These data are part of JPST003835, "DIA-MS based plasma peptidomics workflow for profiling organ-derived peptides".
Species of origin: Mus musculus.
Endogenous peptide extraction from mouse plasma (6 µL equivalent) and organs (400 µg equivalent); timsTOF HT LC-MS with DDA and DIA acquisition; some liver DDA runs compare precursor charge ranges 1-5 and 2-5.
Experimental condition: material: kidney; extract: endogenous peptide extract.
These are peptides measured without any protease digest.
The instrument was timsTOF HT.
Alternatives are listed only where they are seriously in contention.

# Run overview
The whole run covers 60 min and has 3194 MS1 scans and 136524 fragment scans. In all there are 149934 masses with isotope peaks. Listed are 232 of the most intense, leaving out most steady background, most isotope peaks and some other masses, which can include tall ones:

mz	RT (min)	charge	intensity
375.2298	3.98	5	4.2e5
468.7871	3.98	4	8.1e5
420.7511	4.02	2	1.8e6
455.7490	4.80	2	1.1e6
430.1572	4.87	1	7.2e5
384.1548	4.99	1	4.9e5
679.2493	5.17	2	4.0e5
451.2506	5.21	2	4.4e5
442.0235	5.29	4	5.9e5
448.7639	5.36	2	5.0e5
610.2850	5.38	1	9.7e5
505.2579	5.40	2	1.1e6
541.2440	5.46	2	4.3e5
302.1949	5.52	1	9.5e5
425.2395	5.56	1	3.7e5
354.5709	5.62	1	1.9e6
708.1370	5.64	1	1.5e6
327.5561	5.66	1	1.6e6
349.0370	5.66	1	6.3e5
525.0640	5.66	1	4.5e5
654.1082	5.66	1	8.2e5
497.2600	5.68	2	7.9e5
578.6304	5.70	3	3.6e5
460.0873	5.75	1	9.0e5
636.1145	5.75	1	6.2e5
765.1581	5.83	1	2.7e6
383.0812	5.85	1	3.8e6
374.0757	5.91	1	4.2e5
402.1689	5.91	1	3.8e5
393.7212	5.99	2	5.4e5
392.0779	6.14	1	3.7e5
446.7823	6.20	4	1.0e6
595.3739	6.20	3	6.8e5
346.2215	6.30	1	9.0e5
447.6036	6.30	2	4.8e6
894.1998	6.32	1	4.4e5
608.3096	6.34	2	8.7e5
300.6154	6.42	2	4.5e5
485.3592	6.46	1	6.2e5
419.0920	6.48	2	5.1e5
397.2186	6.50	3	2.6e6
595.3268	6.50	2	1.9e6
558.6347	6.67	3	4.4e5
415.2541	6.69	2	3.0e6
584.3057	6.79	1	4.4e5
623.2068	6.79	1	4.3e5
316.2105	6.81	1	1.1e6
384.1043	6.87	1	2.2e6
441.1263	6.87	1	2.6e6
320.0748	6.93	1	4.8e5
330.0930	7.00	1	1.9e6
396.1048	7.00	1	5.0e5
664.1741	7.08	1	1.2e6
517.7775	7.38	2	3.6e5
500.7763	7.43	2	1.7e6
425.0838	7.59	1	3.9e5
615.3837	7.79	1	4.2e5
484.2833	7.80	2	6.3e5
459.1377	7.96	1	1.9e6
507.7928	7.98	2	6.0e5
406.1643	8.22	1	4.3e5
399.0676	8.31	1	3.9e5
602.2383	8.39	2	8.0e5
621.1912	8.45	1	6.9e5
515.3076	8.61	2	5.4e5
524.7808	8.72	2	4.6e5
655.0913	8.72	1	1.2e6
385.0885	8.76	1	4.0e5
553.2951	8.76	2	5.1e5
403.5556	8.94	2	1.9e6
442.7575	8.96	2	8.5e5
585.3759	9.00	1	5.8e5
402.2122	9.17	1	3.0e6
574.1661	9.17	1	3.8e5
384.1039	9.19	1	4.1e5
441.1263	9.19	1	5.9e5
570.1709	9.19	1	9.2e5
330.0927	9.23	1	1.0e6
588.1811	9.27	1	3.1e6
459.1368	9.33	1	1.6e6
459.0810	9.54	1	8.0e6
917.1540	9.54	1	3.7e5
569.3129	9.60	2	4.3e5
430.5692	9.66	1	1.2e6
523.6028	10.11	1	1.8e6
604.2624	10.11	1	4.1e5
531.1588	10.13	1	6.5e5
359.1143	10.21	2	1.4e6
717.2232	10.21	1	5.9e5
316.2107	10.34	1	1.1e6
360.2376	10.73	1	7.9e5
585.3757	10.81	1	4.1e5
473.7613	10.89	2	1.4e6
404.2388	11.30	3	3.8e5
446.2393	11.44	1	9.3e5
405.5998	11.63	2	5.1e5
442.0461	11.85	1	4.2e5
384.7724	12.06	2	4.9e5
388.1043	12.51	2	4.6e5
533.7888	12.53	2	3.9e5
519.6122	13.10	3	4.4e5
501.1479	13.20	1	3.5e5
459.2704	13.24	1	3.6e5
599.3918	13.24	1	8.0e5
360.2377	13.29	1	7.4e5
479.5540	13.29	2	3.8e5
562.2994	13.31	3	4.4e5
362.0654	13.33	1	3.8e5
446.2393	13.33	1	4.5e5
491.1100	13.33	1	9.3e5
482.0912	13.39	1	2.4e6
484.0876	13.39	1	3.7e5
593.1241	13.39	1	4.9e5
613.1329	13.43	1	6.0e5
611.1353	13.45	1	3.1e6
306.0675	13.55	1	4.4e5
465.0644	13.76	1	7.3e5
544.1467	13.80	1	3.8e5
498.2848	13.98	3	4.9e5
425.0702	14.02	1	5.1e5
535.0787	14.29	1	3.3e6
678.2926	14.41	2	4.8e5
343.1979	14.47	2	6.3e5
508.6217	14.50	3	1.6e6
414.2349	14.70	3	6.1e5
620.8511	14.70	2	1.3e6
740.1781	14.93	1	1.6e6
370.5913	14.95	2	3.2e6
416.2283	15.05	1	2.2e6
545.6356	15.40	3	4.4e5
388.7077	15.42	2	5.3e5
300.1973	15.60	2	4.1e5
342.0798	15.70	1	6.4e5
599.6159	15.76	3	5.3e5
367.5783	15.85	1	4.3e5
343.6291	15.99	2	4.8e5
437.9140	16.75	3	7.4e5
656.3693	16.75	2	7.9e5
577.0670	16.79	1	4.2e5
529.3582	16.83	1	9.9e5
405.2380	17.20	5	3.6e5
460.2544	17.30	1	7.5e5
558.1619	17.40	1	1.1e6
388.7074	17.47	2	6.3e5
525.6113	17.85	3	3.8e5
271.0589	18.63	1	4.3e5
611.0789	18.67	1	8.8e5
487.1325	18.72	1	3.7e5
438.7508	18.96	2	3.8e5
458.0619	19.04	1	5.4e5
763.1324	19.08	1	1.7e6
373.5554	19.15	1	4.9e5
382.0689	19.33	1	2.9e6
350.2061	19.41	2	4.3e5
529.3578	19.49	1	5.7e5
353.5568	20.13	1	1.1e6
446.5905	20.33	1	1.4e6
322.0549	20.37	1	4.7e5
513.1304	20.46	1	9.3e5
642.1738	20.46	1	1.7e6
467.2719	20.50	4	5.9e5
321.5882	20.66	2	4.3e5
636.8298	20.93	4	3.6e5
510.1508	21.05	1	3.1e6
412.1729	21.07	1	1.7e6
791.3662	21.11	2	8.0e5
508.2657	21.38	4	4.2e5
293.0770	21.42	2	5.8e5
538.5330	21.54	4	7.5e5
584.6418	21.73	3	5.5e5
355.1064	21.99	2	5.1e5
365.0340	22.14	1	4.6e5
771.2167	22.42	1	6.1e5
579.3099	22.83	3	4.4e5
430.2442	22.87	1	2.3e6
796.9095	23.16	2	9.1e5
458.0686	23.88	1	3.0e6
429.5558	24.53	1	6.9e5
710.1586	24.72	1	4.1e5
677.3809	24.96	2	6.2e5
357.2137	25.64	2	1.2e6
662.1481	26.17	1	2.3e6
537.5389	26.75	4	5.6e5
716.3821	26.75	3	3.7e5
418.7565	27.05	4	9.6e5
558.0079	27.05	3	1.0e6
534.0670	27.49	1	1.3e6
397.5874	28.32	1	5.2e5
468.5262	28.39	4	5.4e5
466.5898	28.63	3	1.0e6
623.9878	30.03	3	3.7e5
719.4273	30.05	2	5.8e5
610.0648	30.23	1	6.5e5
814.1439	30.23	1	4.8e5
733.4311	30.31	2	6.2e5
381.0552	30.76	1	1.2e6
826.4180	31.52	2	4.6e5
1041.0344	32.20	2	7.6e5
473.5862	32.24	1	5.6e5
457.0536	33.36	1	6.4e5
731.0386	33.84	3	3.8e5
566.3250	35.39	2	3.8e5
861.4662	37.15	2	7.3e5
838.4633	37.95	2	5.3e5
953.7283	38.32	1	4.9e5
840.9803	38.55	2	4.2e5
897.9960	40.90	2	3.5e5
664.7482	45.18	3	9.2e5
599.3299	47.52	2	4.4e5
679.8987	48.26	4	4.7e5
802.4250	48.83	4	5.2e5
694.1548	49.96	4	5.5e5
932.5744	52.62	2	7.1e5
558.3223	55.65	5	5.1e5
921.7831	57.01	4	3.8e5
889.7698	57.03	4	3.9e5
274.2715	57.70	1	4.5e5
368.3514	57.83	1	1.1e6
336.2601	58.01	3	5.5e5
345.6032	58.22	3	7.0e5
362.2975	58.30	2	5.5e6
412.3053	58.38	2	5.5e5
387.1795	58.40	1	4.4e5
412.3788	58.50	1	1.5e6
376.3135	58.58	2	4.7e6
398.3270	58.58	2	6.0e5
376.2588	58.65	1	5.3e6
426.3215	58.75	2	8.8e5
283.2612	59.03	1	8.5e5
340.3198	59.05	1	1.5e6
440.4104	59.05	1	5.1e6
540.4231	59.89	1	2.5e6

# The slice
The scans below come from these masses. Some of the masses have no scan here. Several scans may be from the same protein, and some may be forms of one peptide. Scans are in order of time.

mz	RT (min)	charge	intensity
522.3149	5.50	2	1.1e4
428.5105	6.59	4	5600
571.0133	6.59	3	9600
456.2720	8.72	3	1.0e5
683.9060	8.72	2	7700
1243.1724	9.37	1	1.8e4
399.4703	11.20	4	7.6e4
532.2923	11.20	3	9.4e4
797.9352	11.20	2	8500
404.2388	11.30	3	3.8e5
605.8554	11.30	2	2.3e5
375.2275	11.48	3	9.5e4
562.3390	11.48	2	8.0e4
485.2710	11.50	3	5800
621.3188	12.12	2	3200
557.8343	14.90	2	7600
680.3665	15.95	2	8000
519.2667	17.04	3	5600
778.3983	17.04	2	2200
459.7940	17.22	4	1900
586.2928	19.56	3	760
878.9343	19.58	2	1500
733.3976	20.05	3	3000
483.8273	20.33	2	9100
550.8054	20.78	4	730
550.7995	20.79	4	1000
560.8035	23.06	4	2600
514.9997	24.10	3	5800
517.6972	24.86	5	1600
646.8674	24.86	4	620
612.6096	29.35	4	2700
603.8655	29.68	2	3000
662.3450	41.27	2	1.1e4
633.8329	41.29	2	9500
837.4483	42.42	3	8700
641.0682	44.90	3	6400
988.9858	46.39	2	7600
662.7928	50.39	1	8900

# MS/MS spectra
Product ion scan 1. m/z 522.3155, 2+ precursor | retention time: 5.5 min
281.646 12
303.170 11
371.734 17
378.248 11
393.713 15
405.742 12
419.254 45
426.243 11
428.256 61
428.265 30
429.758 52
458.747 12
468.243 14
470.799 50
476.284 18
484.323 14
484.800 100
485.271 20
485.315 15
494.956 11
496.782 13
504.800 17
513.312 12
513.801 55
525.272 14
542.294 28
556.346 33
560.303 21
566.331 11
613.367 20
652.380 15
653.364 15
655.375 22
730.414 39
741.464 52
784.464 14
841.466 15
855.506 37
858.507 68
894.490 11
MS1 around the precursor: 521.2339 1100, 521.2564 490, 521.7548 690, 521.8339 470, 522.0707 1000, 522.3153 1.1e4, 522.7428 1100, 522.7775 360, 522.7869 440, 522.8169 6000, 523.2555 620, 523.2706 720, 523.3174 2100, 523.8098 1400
Annotated peaks: {"303.170": "y3 +NLG", "560.303": "y5 +EK", "730.414": "y7 +GL", "858.507": "y8 +K", "429.758": "y8²⁺", "484.323": "b5", "613.367": "b6 +E", "741.464": "b7 +K", "855.506": "b8 +N", "428.256": "b8²⁺", "484.800": "b9²⁺ +L", "542.294": "y5-H2O", "655.375": "y6-H2O", "419.254": "b8-H2O²⁺", "476.284": "b9-NH3²⁺", "513.312": "precursor-H2O²⁺", "513.801": "precursor-NH3²⁺", "485.271": "internal-LEKN"}
Candidates:
1) GKKGLEKNLG - 99%
From: Malate dehydrogenase, mitochondrial (Mdh2, P08249)

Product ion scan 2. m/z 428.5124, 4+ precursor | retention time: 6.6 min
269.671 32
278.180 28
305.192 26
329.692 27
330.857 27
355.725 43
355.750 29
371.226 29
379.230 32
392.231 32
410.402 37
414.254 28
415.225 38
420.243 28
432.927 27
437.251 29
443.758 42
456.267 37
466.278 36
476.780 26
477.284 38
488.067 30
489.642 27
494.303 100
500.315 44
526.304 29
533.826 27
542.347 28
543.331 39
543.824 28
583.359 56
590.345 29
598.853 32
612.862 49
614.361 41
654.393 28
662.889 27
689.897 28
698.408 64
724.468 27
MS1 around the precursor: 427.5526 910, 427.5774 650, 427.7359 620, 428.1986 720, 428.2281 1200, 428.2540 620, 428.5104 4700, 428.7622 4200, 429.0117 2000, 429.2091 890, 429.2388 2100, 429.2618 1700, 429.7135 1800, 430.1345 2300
Annotated peaks: {"583.359": "b6", "654.393": "b7 +A", "598.853": "b12²⁺", "662.889": "b13²⁺ +Q", "698.408": "b14²⁺ +A", "494.303": "b5-H2O", "526.304": "b11-NH3²⁺", "590.345": "b12-NH3²⁺", "689.897": "b14-NH3²⁺"}
Candidates:
1) KKGPTAAQAKSKQAILA - 90%
From: Endothelial differentiation-related factor 1 (Edf1, Q9JMG1)

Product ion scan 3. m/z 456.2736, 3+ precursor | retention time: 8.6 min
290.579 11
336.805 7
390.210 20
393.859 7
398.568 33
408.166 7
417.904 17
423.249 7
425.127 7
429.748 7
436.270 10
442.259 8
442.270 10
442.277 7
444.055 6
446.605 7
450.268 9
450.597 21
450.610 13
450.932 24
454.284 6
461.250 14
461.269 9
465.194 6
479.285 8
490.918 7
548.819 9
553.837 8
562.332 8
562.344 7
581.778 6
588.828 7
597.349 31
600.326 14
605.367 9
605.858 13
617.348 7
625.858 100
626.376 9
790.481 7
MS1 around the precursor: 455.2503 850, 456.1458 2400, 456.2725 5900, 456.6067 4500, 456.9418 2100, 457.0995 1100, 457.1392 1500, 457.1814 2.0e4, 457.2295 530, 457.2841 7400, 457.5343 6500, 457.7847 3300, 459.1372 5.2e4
Annotated peaks: {"390.210": "y3 +QSR", "461.250": "y4 +A", "617.348": "y5 +R", "429.748": "y8²⁺ +GLA", "479.285": "y9²⁺ +V", "605.858": "y11²⁺ +PR", "423.249": "y12³⁺ +G", "600.326": "y5-NH3", "548.819": "y10-NH3²⁺", "597.349": "y11-NH3²⁺", "625.858": "y12-NH3²⁺", "450.268": "precursor-H2O³⁺", "450.597": "precursor-NH3³⁺", "450.932": "precursor-NH3³⁺ isotope"}
Candidates:
1) VGPRVGLARAQSR - 99%
From: Napsin-A (Napsa, O09043)

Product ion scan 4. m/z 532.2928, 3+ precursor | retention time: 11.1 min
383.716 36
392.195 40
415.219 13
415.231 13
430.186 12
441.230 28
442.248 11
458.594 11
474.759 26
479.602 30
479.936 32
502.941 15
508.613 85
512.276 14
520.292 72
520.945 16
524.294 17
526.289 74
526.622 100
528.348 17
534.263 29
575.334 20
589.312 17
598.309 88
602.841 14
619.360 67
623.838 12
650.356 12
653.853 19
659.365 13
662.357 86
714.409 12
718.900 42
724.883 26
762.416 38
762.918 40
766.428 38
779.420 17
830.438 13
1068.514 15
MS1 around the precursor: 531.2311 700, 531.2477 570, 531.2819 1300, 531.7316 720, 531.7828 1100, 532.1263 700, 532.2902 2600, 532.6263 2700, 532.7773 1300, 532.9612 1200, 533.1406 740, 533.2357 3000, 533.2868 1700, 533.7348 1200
Annotated peaks: {"392.195": "y3 +NMK", "520.292": "y4 +K", "619.360": "y5 +V", "766.428": "y6 +F", "383.716": "y6²⁺", "441.230": "y7²⁺ +D", "534.263": "y9²⁺ +GE", "598.309": "y10²⁺ +K", "662.357": "y11²⁺ +K", "718.900": "y12²⁺ +I", "479.602": "y12³⁺", "762.416": "y13²⁺ +S", "508.613": "y13³⁺", "528.348": "b5", "714.409": "b7 +GE", "415.219": "b8²⁺ +D", "659.365": "b12²⁺", "724.883": "b13²⁺ +M", "589.312": "y10-H2O²⁺", "653.853": "y11-NH3²⁺", "650.356": "b12-H2O²⁺", "526.289": "precursor-H2O³⁺", "526.622": "precursor-NH3³⁺", "479.936": "y12³⁺ isotope", "762.918": "y13²⁺ isotope"}
Candidates:
1) ASIKKGEDFVKNMK - 99%
From: Malate dehydrogenase, mitochondrial (Mdh2, P08249)

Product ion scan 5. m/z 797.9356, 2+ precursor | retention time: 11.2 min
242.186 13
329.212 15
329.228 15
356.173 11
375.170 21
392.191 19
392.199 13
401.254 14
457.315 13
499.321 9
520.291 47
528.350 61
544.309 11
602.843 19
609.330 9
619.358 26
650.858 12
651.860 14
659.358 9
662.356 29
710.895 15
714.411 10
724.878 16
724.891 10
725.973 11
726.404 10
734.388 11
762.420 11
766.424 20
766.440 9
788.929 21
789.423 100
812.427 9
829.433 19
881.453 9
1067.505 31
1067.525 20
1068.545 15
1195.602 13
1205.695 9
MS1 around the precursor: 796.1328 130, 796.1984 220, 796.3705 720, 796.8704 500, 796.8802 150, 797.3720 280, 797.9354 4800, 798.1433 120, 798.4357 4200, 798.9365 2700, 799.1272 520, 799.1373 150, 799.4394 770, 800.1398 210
The same neutral mass as scan 4, in a different charge state and at about the same time. Recurring here: scan 4's b12²⁺, b13²⁺, y3, y4, y5, y6, y11²⁺ and y13²⁺.
Annotated peaks: {"392.199": "y3 +NMK", "520.291": "y4 +K", "619.358": "y5 +V", "766.424": "y6 +F", "881.453": "y7 +D", "1067.525": "y9 +GE", "1195.602": "y10 +K", "662.356": "y11²⁺ +K", "762.420": "y13²⁺ +SI", "528.350": "b5", "714.411": "b7 +GE", "829.433": "b8 +D", "659.358": "b12²⁺", "724.878": "b13²⁺ +M", "375.170": "y3-NH3", "812.427": "b8-NH3", "650.858": "b12-NH3²⁺", "788.929": "precursor-H2O²⁺", "789.423": "precursor-NH3²⁺", "242.186": "internal-IK", "457.315": "internal-SIKK"}
Candidates:
1) ASIKKGEDFVKNMK - 99%
From: Malate dehydrogenase, mitochondrial (Mdh2, P08249)

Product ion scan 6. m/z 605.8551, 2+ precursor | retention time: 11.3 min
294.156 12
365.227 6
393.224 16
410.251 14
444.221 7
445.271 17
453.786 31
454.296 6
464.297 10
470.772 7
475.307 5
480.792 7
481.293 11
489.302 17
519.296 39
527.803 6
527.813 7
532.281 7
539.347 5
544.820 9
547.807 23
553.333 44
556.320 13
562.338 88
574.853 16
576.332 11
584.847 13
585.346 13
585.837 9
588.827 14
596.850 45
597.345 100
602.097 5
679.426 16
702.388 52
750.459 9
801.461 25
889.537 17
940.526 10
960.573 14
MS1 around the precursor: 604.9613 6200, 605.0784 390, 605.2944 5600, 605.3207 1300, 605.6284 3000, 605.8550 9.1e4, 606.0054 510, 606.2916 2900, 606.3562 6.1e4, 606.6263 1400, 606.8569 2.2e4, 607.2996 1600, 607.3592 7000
Annotated peaks: {"532.281": "y5", "702.388": "y7 +GL", "801.461": "y8 +V", "527.813": "y10²⁺ +PR", "556.320": "y11²⁺ +G", "410.251": "b4", "679.426": "b7 +VGL", "750.459": "b8 +A", "453.786": "b9²⁺ +R", "489.302": "b10²⁺ +A", "553.333": "b11²⁺ +Q", "444.221": "y4-NH3", "940.526": "y9-NH3", "470.772": "y9-NH3²⁺", "519.296": "y10-NH3²⁺", "547.807": "y11-NH3²⁺", "393.224": "b4-NH3", "889.537": "b9-NH3", "445.271": "b9-NH3²⁺", "960.573": "b10-NH3", "480.792": "b10-NH3²⁺", "544.820": "b11-NH3²⁺", "596.850": "precursor-H2O²⁺", "597.345": "precursor-NH3²⁺"}
Candidates:
1) VGPRVGLARAQS - 99%
From: Napsin-A (Napsa, O09043)

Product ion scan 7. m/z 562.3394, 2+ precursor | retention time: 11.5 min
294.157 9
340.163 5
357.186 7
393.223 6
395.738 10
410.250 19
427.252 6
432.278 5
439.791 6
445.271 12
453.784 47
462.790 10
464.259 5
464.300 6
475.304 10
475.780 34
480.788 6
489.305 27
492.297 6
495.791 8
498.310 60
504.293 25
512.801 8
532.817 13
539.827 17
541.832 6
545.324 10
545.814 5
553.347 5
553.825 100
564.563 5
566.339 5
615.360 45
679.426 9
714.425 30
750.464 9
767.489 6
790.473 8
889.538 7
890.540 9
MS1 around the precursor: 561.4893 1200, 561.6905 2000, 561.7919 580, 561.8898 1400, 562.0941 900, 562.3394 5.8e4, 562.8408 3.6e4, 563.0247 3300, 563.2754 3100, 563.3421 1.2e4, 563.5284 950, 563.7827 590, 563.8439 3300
Compared with scan 6, this peptide measures about 87.03 Da lighter. Shared peaks include that scan's b4, b7, b8, b9²⁺ and b10²⁺. Shifted by that mass, divided by the ion's charge: scan 6's y7 to 615.360 (y6 here), y8 to 714.425 (y7 here), y11²⁺ to 512.801 (y10²⁺ here).
Annotated peaks: {"615.360": "y6", "714.425": "y7 +V", "512.801": "y10²⁺ +GPR", "410.250": "b4", "566.339": "b6 +VG", "679.426": "b7 +L", "750.464": "b8 +A", "453.784": "b9²⁺ +R", "489.305": "b10²⁺ +A", "357.186": "y3-NH3", "427.252": "y8-NH3²⁺", "475.780": "y9-NH3²⁺", "504.293": "y10-NH3²⁺", "393.223": "b4-NH3", "492.297": "b5-NH3", "889.538": "b9-NH3", "445.271": "b9-NH3²⁺", "480.788": "b10-NH3²⁺", "553.825": "precursor-NH3²⁺"}
Candidates:
1) VGPRVGLARAQ - 99%
From: Napsin-A (Napsa, O09043)

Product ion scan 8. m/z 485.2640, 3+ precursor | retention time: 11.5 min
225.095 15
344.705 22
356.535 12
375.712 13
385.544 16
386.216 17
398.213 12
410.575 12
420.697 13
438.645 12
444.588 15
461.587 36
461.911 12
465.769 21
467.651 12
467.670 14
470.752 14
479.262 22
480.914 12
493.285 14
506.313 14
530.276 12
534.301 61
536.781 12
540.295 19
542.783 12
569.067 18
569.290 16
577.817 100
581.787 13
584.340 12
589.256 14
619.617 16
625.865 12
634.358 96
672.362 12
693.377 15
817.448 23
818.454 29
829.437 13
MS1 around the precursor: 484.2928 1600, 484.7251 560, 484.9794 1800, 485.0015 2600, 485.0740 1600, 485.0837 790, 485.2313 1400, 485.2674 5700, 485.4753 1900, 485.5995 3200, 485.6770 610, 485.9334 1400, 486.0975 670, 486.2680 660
Annotated peaks: {"344.705": "y6²⁺", "817.448": "y7 +E", "465.769": "y8²⁺ +I", "534.301": "y9²⁺ +H", "577.817": "y10²⁺ +S", "385.544": "y10³⁺", "634.358": "y11²⁺ +L", "479.262": "precursor-H2O³⁺"}
Candidates:
1) ADLSHIETRANVK - 99%
From: Malate dehydrogenase, mitochondrial (Mdh2, P08249)

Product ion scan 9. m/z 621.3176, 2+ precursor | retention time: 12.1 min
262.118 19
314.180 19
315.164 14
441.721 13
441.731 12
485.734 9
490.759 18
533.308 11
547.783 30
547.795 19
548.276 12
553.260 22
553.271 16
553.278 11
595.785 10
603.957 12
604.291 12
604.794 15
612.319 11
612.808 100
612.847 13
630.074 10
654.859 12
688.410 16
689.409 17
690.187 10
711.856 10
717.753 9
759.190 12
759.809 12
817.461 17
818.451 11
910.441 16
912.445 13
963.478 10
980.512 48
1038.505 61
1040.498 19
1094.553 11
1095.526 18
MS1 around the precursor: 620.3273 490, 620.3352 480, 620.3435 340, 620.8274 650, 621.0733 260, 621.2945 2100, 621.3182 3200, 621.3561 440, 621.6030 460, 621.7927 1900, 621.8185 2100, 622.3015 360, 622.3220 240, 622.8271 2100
Annotated peaks: {"688.410": "y6", "817.461": "y7 +E", "980.512": "y8 +Y", "490.759": "y8²⁺", "1094.553": "y9 +N", "547.783": "y9²⁺", "262.118": "b2 +FN", "910.441": "b7", "1038.505": "b8 +Q", "1095.526": "b9 +G", "314.180": "y3-H2O", "315.164": "y3-NH3", "963.478": "y8-NH3", "612.319": "precursor-H2O²⁺", "612.808": "precursor-NH3²⁺"}
Candidates:
1) FNYERSLQGK - 99%
From: Apoptosis inhibitor 5 (Api5, O35841)

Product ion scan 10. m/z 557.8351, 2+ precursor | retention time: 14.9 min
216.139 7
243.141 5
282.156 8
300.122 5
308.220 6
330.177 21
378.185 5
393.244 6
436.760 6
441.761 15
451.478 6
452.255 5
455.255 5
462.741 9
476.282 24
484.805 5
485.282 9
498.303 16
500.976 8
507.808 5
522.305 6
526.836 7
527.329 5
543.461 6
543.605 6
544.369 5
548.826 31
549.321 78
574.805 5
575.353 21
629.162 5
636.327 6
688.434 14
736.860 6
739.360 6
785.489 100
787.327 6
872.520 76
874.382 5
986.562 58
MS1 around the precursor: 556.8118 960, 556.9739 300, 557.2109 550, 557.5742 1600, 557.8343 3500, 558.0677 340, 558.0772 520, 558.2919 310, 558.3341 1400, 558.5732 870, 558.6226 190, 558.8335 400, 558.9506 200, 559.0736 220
Annotated peaks: {"476.282": "y4", "575.353": "y5 +V", "688.434": "y6 +L", "785.489": "y7 +P", "393.244": "y7²⁺", "872.520": "y8 +S", "436.760": "y8²⁺", "986.562": "y9 +N", "330.177": "b3 +KNS", "441.761": "b8²⁺", "498.303": "b9²⁺ +L", "522.305": "b5-H2O", "548.826": "precursor-H2O²⁺", "549.321": "precursor-NH3²⁺"}
Candidates:
1) KNSPLVSRLT - 99%
From: Malate dehydrogenase, mitochondrial (Mdh2, P08249)

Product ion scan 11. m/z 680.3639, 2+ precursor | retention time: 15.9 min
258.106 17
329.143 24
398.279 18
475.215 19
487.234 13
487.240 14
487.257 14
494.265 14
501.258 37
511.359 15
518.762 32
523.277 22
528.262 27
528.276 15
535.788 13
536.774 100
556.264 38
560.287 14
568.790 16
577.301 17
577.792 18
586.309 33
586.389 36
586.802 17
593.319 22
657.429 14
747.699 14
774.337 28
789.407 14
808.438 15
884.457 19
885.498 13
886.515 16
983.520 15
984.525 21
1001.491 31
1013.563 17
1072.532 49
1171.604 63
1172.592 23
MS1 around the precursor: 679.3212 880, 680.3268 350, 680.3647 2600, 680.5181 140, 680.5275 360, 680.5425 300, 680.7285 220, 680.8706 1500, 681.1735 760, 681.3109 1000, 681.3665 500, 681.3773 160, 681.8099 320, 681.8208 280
Annotated peaks: {"586.389": "y6", "657.429": "y7 +A", "885.498": "y9 +NN", "1013.563": "y10 +Q", "475.215": "b5", "774.337": "b8 +NNA", "1001.491": "b10 +KV", "501.258": "b10²⁺", "1072.532": "b11 +A", "536.774": "b11²⁺", "1171.604": "b12 +V", "586.309": "b12²⁺", "258.106": "b3-H2O", "329.143": "b4-H2O", "528.262": "b11-NH3²⁺", "577.301": "b12-H2O²⁺", "577.792": "b12-NH3²⁺"}
Candidates:
1) STSAQNNAKVAVLG - 99%
From: Malate dehydrogenase, mitochondrial (Mdh2, P08249)

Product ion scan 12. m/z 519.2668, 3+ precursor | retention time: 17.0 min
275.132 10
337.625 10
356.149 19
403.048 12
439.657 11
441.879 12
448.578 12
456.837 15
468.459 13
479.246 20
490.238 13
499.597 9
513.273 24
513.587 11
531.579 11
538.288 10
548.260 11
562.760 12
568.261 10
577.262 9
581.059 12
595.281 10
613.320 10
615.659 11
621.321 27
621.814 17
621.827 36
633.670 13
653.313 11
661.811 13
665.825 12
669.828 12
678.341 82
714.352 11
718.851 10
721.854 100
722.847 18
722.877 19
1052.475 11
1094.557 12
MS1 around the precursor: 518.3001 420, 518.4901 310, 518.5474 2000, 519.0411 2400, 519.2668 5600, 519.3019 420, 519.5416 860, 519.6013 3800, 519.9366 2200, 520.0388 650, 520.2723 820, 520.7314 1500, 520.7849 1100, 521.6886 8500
Annotated peaks: {"1094.557": "y9", "621.321": "y10²⁺ +F", "678.341": "y11²⁺ +N", "721.854": "y12²⁺ +S", "669.828": "y11-NH3²⁺", "513.273": "precursor-H2O³⁺", "513.587": "precursor-NH3³⁺", "621.827": "y10²⁺ isotope"}
Candidates:
1) LSNFNYERSLQGK - 90%
From: Apoptosis inhibitor 5 (Api5, O35841)

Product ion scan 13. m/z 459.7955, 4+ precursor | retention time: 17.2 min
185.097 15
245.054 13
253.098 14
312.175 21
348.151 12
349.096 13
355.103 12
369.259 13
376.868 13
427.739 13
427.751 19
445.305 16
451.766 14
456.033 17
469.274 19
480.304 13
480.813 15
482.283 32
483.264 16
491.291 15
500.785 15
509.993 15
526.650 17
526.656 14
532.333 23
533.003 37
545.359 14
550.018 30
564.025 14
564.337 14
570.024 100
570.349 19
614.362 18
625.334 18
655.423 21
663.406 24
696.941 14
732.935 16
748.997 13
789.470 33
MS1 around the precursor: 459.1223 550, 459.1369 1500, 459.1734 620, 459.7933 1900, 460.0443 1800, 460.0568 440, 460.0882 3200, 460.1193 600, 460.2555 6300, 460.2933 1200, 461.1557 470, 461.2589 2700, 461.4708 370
Annotated peaks: {"312.175": "y2 +HR", "482.283": "y4 +LG", "663.406": "y11²⁺", "532.333": "y13³⁺ +IR", "570.024": "y14³⁺ +L", "732.935": "y12-NH3²⁺", "789.470": "y13-NH3²⁺", "369.259": "internal-IRV"}
Candidates:
1) KLIRVPLQRIHLGHR - 90%
From: Napsin-A (Napsa, O09043)

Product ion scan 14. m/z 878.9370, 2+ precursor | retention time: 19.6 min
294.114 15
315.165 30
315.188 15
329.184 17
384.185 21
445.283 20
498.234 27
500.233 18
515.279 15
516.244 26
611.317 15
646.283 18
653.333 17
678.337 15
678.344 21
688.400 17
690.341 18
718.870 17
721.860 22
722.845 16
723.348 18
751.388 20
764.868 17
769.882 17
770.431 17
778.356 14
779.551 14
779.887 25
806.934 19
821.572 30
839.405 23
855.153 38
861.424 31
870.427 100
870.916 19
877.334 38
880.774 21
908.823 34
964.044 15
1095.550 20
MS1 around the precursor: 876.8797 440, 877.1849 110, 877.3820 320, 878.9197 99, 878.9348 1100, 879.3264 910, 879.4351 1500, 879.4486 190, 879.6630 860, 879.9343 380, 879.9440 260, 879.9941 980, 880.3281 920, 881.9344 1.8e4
Annotated peaks: {"445.283": "y4", "688.400": "y6 +RS", "678.337": "y11²⁺", "721.860": "y12²⁺ +S", "315.165": "b3 +SNL", "516.244": "b5 +SN", "515.279": "y5-NH3", "769.882": "y13-NH3²⁺", "384.185": "b4-H2O", "498.234": "b5-H2O", "646.283": "b6-NH3", "870.427": "precursor-NH3²⁺", "329.184": "internal-SLQ"}
Candidates:
1) SNLSNFNYERSLQGK - 90%
From: Apoptosis inhibitor 5 (Api5, O35841)

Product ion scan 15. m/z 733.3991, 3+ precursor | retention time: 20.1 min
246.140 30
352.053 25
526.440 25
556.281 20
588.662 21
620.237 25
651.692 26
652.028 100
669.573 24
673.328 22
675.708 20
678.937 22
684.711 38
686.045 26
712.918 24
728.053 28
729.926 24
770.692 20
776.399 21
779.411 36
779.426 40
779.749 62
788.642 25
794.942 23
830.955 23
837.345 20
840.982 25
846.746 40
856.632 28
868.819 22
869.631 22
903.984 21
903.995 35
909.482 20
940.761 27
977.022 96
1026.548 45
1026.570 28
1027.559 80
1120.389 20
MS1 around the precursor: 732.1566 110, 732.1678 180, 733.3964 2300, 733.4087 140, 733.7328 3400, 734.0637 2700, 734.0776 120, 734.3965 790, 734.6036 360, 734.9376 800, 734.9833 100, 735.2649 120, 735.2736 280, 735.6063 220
Annotated peaks: {"246.140": "y2 +VQ", "712.918": "b14²⁺", "977.022": "b18²⁺", "1026.548": "b19²⁺ +V"}
Candidates:
1) AKGDPKKPKGKMSAYAFFVQ - 60%
2) something else - 40%
From: High mobility group protein B3 (Hmgb3, O54879), if the peptide is right

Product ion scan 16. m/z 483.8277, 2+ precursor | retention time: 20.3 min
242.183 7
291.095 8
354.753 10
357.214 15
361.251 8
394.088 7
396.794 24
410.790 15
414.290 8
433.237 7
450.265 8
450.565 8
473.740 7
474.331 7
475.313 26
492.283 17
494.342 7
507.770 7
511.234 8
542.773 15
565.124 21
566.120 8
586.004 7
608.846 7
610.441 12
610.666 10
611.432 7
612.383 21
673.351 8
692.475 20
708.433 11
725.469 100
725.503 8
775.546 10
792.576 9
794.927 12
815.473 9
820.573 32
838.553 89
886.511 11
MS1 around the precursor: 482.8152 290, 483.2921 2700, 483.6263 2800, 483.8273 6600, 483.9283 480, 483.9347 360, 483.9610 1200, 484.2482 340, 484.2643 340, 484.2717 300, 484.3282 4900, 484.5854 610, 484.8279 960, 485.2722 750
Annotated peaks: {"357.214": "y3 +PLQ", "612.383": "y5 +RV", "725.469": "y6 +I", "838.553": "y7 +L", "242.183": "b2 +KL", "610.441": "b5 +IRV", "820.573": "b7 +PL", "410.790": "b7²⁺", "708.433": "y6-NH3", "494.342": "b4-NH3", "475.313": "precursor-NH3²⁺"}
Candidates:
1) KLIRVPLQ - 90%
From: Napsin-A (Napsa, O09043)

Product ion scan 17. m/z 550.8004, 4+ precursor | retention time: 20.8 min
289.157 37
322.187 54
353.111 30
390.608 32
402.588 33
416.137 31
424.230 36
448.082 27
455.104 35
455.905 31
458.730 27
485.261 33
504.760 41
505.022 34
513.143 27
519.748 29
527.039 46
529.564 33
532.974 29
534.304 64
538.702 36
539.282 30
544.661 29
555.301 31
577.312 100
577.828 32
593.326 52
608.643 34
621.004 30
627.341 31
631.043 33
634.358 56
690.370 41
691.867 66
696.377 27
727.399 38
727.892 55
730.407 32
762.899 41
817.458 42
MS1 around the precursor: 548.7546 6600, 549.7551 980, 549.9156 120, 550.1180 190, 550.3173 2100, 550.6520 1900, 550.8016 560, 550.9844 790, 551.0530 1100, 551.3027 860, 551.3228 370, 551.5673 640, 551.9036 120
Against scan 8, the neutral mass is about 746.40 Da heavier. The peaks in common include that scan's y7, y9²⁺, y10²⁺ and y11²⁺.
Annotated peaks: {"817.458": "y7", "534.304": "y9²⁺ +HI", "577.828": "y10²⁺ +S", "634.358": "y11²⁺ +L", "691.867": "y12²⁺ +D", "727.399": "y13²⁺ +A", "485.261": "y13³⁺", "762.899": "y14²⁺ +A", "593.326": "y17³⁺ +PGV", "696.377": "y20³⁺ +AHT", "322.187": "b3 +IAH", "577.312": "b6 +TPG", "289.157": "b6²⁺", "424.230": "b13³⁺"}
Candidates:
1) IAHTPGVAADLSHIETRANVK - 99%
From: Malate dehydrogenase, mitochondrial (Mdh2, P08249)

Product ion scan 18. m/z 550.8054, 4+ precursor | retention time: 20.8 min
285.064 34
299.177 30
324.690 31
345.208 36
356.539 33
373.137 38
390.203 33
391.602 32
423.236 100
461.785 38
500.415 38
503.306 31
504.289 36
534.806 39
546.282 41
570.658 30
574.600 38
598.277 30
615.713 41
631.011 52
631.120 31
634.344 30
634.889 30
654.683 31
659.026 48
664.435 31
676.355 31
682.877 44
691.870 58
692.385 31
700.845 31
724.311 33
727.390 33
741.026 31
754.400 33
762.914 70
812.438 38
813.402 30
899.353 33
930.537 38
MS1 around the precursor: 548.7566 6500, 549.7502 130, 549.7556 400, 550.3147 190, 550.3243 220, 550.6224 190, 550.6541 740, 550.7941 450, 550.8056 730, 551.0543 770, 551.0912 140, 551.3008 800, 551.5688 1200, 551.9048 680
Same precursor as scan 17 and at about the same time. The peaks in common include scan 17's y12²⁺, y13²⁺ and y14²⁺.
Annotated peaks: {"930.537": "y8", "356.539": "y9³⁺ +H", "691.870": "y12²⁺ +DLS", "727.390": "y13²⁺ +A", "762.914": "y14²⁺ +A", "812.438": "y15²⁺ +V", "423.236": "b4", "692.385": "b14²⁺", "682.877": "y12-H2O²⁺", "754.400": "y14-NH3²⁺"}
Candidates:
1) IAHTPGVAADLSHIETRANVK - 90%
From: Malate dehydrogenase, mitochondrial (Mdh2, P08249)

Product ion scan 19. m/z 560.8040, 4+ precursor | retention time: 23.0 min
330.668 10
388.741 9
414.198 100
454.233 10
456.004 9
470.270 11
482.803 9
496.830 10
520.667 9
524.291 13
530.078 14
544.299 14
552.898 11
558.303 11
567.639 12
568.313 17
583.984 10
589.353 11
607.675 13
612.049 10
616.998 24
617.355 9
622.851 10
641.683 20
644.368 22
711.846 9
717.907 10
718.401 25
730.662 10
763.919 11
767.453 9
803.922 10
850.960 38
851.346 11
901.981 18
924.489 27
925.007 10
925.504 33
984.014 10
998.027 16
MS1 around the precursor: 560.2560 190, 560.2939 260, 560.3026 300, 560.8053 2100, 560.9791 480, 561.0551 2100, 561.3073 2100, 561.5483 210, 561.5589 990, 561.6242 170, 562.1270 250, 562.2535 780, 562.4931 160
Annotated peaks: {"414.198": "b4", "589.353": "b11²⁺", "850.960": "b16²⁺", "567.639": "b16³⁺", "924.489": "b17²⁺ +F", "998.027": "b18²⁺ +F"}
Candidates:
1) [Acetyl]-AKGDPKKPKGKMSAYAFFVQ - 90%
From: High mobility group protein B3 (Hmgb3, O54879)

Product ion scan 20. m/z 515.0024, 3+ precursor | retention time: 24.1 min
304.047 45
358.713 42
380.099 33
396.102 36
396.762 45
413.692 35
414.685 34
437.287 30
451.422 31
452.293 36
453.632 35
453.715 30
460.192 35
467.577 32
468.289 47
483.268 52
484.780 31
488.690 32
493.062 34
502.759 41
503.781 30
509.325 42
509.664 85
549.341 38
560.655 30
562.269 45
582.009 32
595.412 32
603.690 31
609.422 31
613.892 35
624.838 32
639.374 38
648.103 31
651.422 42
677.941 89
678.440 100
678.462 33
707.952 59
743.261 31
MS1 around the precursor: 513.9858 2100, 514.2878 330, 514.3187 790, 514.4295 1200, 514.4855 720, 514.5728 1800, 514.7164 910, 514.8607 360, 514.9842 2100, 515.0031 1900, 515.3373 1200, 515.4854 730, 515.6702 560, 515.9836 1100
Annotated peaks: {"651.422": "y11²⁺", "707.952": "y12²⁺ +L", "609.422": "b10²⁺", "677.941": "b11²⁺ +H", "509.325": "precursor-NH3³⁺", "678.440": "b11²⁺ isotope"}
Candidates:
1) KLIRVPLQRIHLG - 80%
2) something else - 20%
From: Napsin-A (Napsa, O09043), if the peptide is right

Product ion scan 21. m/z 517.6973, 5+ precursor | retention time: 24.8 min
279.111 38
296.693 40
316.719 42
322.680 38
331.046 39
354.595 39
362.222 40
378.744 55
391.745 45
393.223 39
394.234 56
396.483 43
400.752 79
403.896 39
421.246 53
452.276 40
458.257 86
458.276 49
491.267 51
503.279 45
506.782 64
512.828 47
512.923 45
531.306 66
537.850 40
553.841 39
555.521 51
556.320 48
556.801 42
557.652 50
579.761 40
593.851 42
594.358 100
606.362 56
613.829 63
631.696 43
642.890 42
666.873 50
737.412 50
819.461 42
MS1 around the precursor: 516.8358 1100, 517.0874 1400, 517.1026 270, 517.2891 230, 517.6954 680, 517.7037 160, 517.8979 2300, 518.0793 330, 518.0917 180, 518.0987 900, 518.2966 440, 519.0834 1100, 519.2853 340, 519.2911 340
Annotated peaks: {"296.693": "y5²⁺", "593.851": "y9²⁺", "737.412": "y12²⁺ +DTA", "458.257": "b8²⁺", "506.782": "b9²⁺ +P", "556.320": "b10²⁺ +V", "613.829": "b11²⁺ +D"}
Candidates:
1) AIHKQHLSPVDTAYFRKPLLLH - 90%
From: Alanine--glyoxylate aminotransferase 2, mitochondrial (Agxt2, Q3UEG6)

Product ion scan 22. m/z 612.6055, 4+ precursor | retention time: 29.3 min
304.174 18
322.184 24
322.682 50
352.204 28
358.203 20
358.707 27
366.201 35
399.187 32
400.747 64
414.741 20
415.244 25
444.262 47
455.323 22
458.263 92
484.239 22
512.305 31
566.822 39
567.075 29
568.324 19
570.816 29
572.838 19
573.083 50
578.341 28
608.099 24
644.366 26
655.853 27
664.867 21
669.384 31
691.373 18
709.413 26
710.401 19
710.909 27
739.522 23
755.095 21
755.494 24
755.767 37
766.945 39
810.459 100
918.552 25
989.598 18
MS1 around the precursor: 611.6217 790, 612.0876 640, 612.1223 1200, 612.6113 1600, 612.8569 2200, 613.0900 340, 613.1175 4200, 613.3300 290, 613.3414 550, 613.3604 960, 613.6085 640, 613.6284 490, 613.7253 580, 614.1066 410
Annotated peaks: {"455.323": "y4", "739.522": "y6 +RK", "766.945": "y13²⁺", "810.459": "y14²⁺ +S", "709.413": "y18³⁺", "755.095": "y19³⁺ +H", "322.184": "b3 +AIH", "578.341": "b5 +KQ", "358.203": "b6²⁺ +H", "414.741": "b7²⁺ +L", "458.263": "b8²⁺ +S", "304.174": "b3-H2O", "655.853": "b12-NH3²⁺", "691.373": "b13-NH3²⁺", "608.099": "precursor-H2O⁴⁺", "399.187": "internal-SPVD", "484.239": "internal-PVDTA"}
Candidates:
1) AIHKQHLSPVDTAYFRKPLLL - 90%
From: Alanine--glyoxylate aminotransferase 2, mitochondrial (Agxt2, Q3UEG6)

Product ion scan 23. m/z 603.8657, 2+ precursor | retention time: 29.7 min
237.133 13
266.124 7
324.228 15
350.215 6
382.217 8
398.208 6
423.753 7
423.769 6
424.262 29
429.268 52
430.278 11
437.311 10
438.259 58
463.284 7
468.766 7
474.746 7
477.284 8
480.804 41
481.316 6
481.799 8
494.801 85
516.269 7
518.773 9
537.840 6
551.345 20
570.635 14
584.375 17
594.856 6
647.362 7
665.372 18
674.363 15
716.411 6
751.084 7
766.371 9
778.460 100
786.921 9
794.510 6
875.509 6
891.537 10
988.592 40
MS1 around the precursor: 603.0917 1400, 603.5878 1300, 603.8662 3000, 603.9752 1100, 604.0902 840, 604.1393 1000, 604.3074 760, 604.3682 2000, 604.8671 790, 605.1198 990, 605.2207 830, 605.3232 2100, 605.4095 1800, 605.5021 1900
Annotated peaks: {"429.268": "y4", "266.124": "b3 +GHA", "665.372": "b7", "778.460": "b8 +I", "875.509": "b9 +P", "438.259": "b9²⁺", "988.592": "b10 +L", "494.801": "b10²⁺", "551.345": "b11²⁺ +I", "647.362": "b7-H2O", "594.856": "precursor-H2O²⁺", "324.228": "internal-IIP", "437.311": "internal-IIPL"}
Candidates:
1) GHAGKTIIPLIS - 95%
From: Malate dehydrogenase, mitochondrial (Mdh2, P08249)

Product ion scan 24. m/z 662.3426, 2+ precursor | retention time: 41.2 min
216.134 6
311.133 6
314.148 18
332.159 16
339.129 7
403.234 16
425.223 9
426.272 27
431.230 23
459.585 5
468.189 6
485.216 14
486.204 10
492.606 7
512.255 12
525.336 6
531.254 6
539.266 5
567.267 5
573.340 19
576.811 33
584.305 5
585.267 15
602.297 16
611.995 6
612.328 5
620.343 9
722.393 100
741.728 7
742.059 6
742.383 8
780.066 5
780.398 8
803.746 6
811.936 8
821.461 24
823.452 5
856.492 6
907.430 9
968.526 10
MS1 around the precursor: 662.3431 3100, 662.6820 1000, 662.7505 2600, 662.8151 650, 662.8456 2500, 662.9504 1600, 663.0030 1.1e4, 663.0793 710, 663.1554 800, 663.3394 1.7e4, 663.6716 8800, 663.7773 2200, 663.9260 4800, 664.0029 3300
Annotated peaks: {"425.223": "y3 +KFM", "512.255": "y4 +S", "722.393": "y6 +PL", "821.461": "y7 +V", "968.526": "y8 +F", "576.811": "y10²⁺ +PS", "602.297": "b6", "339.129": "b4-NH3", "485.216": "b5-H2O", "486.204": "b5-NH3", "585.267": "b6-NH3", "216.134": "internal-SK", "314.148": "internal-PSF-H2O", "332.159": "internal-PSF", "426.272": "internal-PLSK", "431.230": "internal-PSFV", "573.340": "internal-PLSKF"}
Candidates:
1) GNPSFVPLSKFM - 99%
From: Napsin-A (Napsa, O09043)

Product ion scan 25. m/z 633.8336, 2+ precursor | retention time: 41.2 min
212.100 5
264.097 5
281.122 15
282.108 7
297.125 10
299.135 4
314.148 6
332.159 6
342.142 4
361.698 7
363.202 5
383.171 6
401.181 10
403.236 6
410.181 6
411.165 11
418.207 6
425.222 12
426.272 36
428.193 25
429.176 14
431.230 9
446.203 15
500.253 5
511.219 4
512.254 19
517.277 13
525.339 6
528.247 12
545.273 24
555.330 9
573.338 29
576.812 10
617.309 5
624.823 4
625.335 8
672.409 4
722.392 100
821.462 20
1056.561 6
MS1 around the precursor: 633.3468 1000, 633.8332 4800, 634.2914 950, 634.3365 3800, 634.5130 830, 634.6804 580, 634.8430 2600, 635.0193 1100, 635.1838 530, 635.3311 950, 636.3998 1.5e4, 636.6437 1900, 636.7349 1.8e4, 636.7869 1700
Relative to scan 24, the neutral mass is about 57.02 Da lighter. Recurring here: scan 24's y3, y4, y6, y7 and y10²⁺. Moved by the same mass: that scan's b6 to 545.273 (b5 here).
Annotated peaks: {"297.125": "y2 +FM", "425.222": "y3 +K", "512.254": "y4 +S", "625.335": "y5 +L", "722.392": "y6 +P", "361.698": "y6²⁺", "821.462": "y7 +V", "576.812": "y10²⁺ +PSF", "212.100": "b2 +NP", "299.135": "b3 +S", "446.203": "b4 +F", "545.273": "b5 +V", "281.122": "b3-H2O", "282.108": "b3-NH3", "428.193": "b4-H2O", "429.176": "b4-NH3", "528.247": "b5-NH3", "418.207": "a4", "517.277": "a5", "624.823": "precursor-H2O²⁺", "314.148": "internal-PSF-H2O", "332.159": "internal-PSF", "363.202": "internal-SKF", "426.272": "internal-PLSK", "431.230": "internal-PSFV", "573.338": "internal-PLSKF"}
Candidates:
1) NPSFVPLSKFM - 99%
From: Napsin-A (Napsa, O09043)

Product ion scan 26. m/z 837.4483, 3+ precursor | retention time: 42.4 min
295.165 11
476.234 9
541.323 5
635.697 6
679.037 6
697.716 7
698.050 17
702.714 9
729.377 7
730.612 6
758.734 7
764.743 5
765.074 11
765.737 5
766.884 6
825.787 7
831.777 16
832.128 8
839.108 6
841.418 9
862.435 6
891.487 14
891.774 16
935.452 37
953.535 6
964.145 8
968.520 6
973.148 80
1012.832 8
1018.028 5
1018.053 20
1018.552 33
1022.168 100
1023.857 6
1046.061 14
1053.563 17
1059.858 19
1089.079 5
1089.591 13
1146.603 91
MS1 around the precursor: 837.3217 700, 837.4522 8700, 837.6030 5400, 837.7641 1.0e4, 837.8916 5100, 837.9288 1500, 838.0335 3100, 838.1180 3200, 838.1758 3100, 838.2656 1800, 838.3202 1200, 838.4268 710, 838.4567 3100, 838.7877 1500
Annotated peaks: {"476.234": "y5", "729.377": "y8 +PGV", "541.323": "b10²⁺", "891.487": "b16²⁺", "968.520": "b18²⁺ +PG", "1018.053": "b19²⁺ +V", "1053.563": "b20²⁺ +A", "1089.079": "b21²⁺ +A", "1146.603": "b22²⁺ +D", "831.777": "precursor-NH3³⁺", "1018.552": "b19²⁺ isotope"}
Candidates:
1) NSPLVSRLTLYDIAHTPGVAADLS - 90%
From: Malate dehydrogenase, mitochondrial (Mdh2, P08249)

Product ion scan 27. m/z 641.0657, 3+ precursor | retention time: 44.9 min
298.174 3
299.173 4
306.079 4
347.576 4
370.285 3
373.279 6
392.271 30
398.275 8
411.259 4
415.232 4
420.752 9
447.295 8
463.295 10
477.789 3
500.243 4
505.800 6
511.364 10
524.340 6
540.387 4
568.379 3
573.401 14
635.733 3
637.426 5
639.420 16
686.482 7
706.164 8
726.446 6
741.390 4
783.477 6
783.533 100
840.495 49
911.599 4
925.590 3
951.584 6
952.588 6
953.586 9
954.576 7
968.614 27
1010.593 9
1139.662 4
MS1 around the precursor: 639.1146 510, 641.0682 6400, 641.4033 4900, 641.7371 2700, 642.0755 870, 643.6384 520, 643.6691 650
Annotated peaks: {"373.279": "y3 +LLK", "573.401": "y5 +SL", "686.482": "y6 +L", "783.533": "y7 +P", "392.271": "y7²⁺", "911.599": "y8 +Q", "968.614": "y9 +G", "398.275": "b4", "511.364": "b5 +L", "568.379": "b6 +G", "639.420": "b7 +A", "726.446": "b8 +S", "783.477": "b9 +G", "840.495": "b10 +G", "420.752": "b10²⁺", "953.586": "b11 +I", "1010.593": "b12 +G", "505.800": "b12²⁺", "447.295": "y8-H2O²⁺", "951.584": "y9-NH3", "540.387": "a6", "925.590": "a11", "298.174": "internal-PLS", "299.173": "internal-IGQ", "411.259": "internal-PLSL", "637.426": "internal-PLSLLL", "952.588": "y9-NH3 isotope"}
Candidates:
1) KVAVLGASGGIGQPLSLLLK - 99%
From: Malate dehydrogenase, mitochondrial (Mdh2, P08249)

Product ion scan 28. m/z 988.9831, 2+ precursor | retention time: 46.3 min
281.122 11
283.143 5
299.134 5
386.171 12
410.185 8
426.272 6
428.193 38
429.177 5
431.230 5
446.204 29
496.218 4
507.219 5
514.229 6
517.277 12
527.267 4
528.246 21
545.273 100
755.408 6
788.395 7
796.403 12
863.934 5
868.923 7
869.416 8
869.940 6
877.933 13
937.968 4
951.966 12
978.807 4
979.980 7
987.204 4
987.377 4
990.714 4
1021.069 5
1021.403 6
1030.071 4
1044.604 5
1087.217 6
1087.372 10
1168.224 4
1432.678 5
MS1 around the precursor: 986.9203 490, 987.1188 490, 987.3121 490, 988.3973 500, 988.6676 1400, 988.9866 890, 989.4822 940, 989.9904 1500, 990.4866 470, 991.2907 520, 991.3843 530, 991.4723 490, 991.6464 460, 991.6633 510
Against scan 25, this peptide measures about 710.30 Da heavier. Recurring here: scan 25's b3, b4 and b5. Shifted by that mass: scan 25's y6 to 1432.678 (y12 here).
Annotated peaks: {"386.171": "y3 +YFG", "514.229": "y4 +Q", "1432.678": "y12", "299.134": "b3 +NPS", "446.204": "b4 +F", "545.273": "b5 +V", "755.408": "b7 +PL", "796.403": "b14²⁺", "877.933": "b15²⁺ +Y", "496.218": "y4-H2O", "281.122": "b3-H2O", "428.193": "b4-H2O", "429.177": "b4-NH3", "527.267": "b5-H2O", "528.246": "b5-NH3", "868.923": "b15-H2O²⁺", "869.416": "b15-NH3²⁺", "517.277": "a5", "979.980": "precursor-H2O²⁺", "426.272": "internal-PLSK", "431.230": "internal-PSFV", "507.219": "internal-NTQY"}
Candidates:
1) NPSFVPLSKFMNTQYFG - 90%
From: Napsin-A (Napsa, O09043)

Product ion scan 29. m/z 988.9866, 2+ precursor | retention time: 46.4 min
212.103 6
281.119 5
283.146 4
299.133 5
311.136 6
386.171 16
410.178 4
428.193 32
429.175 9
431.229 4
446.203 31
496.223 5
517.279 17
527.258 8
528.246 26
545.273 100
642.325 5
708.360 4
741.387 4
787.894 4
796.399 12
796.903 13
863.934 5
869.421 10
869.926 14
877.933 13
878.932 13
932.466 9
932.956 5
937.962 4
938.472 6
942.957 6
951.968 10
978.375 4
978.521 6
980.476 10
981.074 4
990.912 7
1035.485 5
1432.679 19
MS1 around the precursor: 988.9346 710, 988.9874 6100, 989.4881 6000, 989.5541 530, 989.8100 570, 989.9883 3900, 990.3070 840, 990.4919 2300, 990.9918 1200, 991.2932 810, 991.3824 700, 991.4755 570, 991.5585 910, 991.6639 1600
The same precursor as scan 28 and at about the same time. Shared peaks include scan 28's b3, b4, b5, b14²⁺, b15²⁺, y3 and y12.
Annotated peaks: {"386.171": "y3 +YFG", "1432.679": "y12", "212.103": "b2 +NP", "299.133": "b3 +S", "446.203": "b4 +F", "545.273": "b5 +V", "642.325": "b6 +P", "796.399": "b14²⁺", "877.933": "b15²⁺ +Y", "428.193": "b4-H2O", "429.175": "b4-NH3", "527.258": "b5-H2O", "528.246": "b5-NH3", "787.894": "b14-NH3²⁺", "869.421": "b15-NH3²⁺", "942.957": "b16-NH3²⁺", "517.279": "a5", "980.476": "precursor-NH3²⁺", "431.229": "internal-PSFV", "796.903": "b14²⁺ isotope", "869.926": "b15-NH3²⁺ isotope"}
Candidates:
1) NPSFVPLSKFMNTQYFG - 90%
From: Napsin-A (Napsa, O09043)

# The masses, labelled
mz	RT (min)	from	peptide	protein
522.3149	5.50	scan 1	GKKGLEKNLG	Mdh2
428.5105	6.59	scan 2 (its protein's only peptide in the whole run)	KKGPTAAQAKSKQAILA	Edf1 (rests on one peptide)
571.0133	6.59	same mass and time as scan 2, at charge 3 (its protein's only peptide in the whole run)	KKGPTAAQAKSKQAILA	Edf1 (rests on one peptide)
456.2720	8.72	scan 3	VGPRVGLARAQSR	Napsa
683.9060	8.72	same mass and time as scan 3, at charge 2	VGPRVGLARAQSR	Napsa
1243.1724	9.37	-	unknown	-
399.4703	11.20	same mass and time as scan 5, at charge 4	ASIKKGEDFVKNMK	Mdh2
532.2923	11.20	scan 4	ASIKKGEDFVKNMK	Mdh2
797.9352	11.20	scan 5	ASIKKGEDFVKNMK	Mdh2
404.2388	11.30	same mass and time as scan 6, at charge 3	VGPRVGLARAQS	Napsa
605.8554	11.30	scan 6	VGPRVGLARAQS	Napsa
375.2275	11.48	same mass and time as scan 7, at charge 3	VGPRVGLARAQ	Napsa
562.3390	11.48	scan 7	VGPRVGLARAQ	Napsa
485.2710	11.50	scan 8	ADLSHIETRANVK	Mdh2
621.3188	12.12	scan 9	FNYERSLQGK	Api5
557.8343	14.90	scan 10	KNSPLVSRLT	Mdh2
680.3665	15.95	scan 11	STSAQNNAKVAVLG	Mdh2
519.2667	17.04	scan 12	LSNFNYERSLQGK	Api5
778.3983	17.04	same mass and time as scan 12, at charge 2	LSNFNYERSLQGK	Api5
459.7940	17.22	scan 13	KLIRVPLQRIHLGHR	Napsa
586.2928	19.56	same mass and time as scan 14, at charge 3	SNLSNFNYERSLQGK	Api5
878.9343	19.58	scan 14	SNLSNFNYERSLQGK	Api5
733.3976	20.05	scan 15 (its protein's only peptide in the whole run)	AKGDPKKPKGKMSAYAFFVQ (uncertain)	Hmgb3, if the peptide is right (rests on one peptide)
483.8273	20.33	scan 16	KLIRVPLQ	Napsa
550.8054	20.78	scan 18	IAHTPGVAADLSHIETRANVK	Mdh2
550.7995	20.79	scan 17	IAHTPGVAADLSHIETRANVK	Mdh2
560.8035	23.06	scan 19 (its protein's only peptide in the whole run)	[Acetyl]-AKGDPKKPKGKMSAYAFFVQ	Hmgb3 (rests on one peptide)
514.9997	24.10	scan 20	KLIRVPLQRIHLG (uncertain)	Napsa, if the peptide is right
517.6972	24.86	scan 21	AIHKQHLSPVDTAYFRKPLLLH	Agxt2
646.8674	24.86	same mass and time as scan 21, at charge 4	AIHKQHLSPVDTAYFRKPLLLH	Agxt2
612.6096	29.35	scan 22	AIHKQHLSPVDTAYFRKPLLL	Agxt2
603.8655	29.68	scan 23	GHAGKTIIPLIS	Mdh2
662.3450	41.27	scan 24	GNPSFVPLSKFM	Napsa
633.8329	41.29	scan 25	NPSFVPLSKFM	Napsa
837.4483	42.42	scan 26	NSPLVSRLTLYDIAHTPGVAADLS	Mdh2
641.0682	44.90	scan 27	KVAVLGASGGIGQPLSLLLK	Mdh2
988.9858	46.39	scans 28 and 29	NPSFVPLSKFMNTQYFG	Napsa
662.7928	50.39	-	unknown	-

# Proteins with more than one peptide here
- Scans 1, 4, 5, 8, 10, 11, 17, 18, 23, 26 and 27: 9 peptides of Malate dehydrogenase, mitochondrial (Mdh2, P08249). These scans cover residues 18-78, 199-210, 295-304 and 325-338 of its 338 residues.
- Scans 3, 6, 7, 13, 16, 24, 25, 28 and 29: 8 peptides of Napsin-A (Napsa, O09043). These scans cover residues 22-36, 58-75 and 387-399 of its 419 residues. Scan 20 may belong here too.
- Scans 9, 12 and 14: 3 peptides of Apoptosis inhibitor 5 (Api5, O35841). These scans cover residues 490-504 of its 504 residues.
- Scans 21 and 22: 2 peptides of Alanine--glyoxylate aminotransferase 2, mitochondrial (Agxt2, Q3UEG6). These scans cover residues 67-88 of its 513 residues.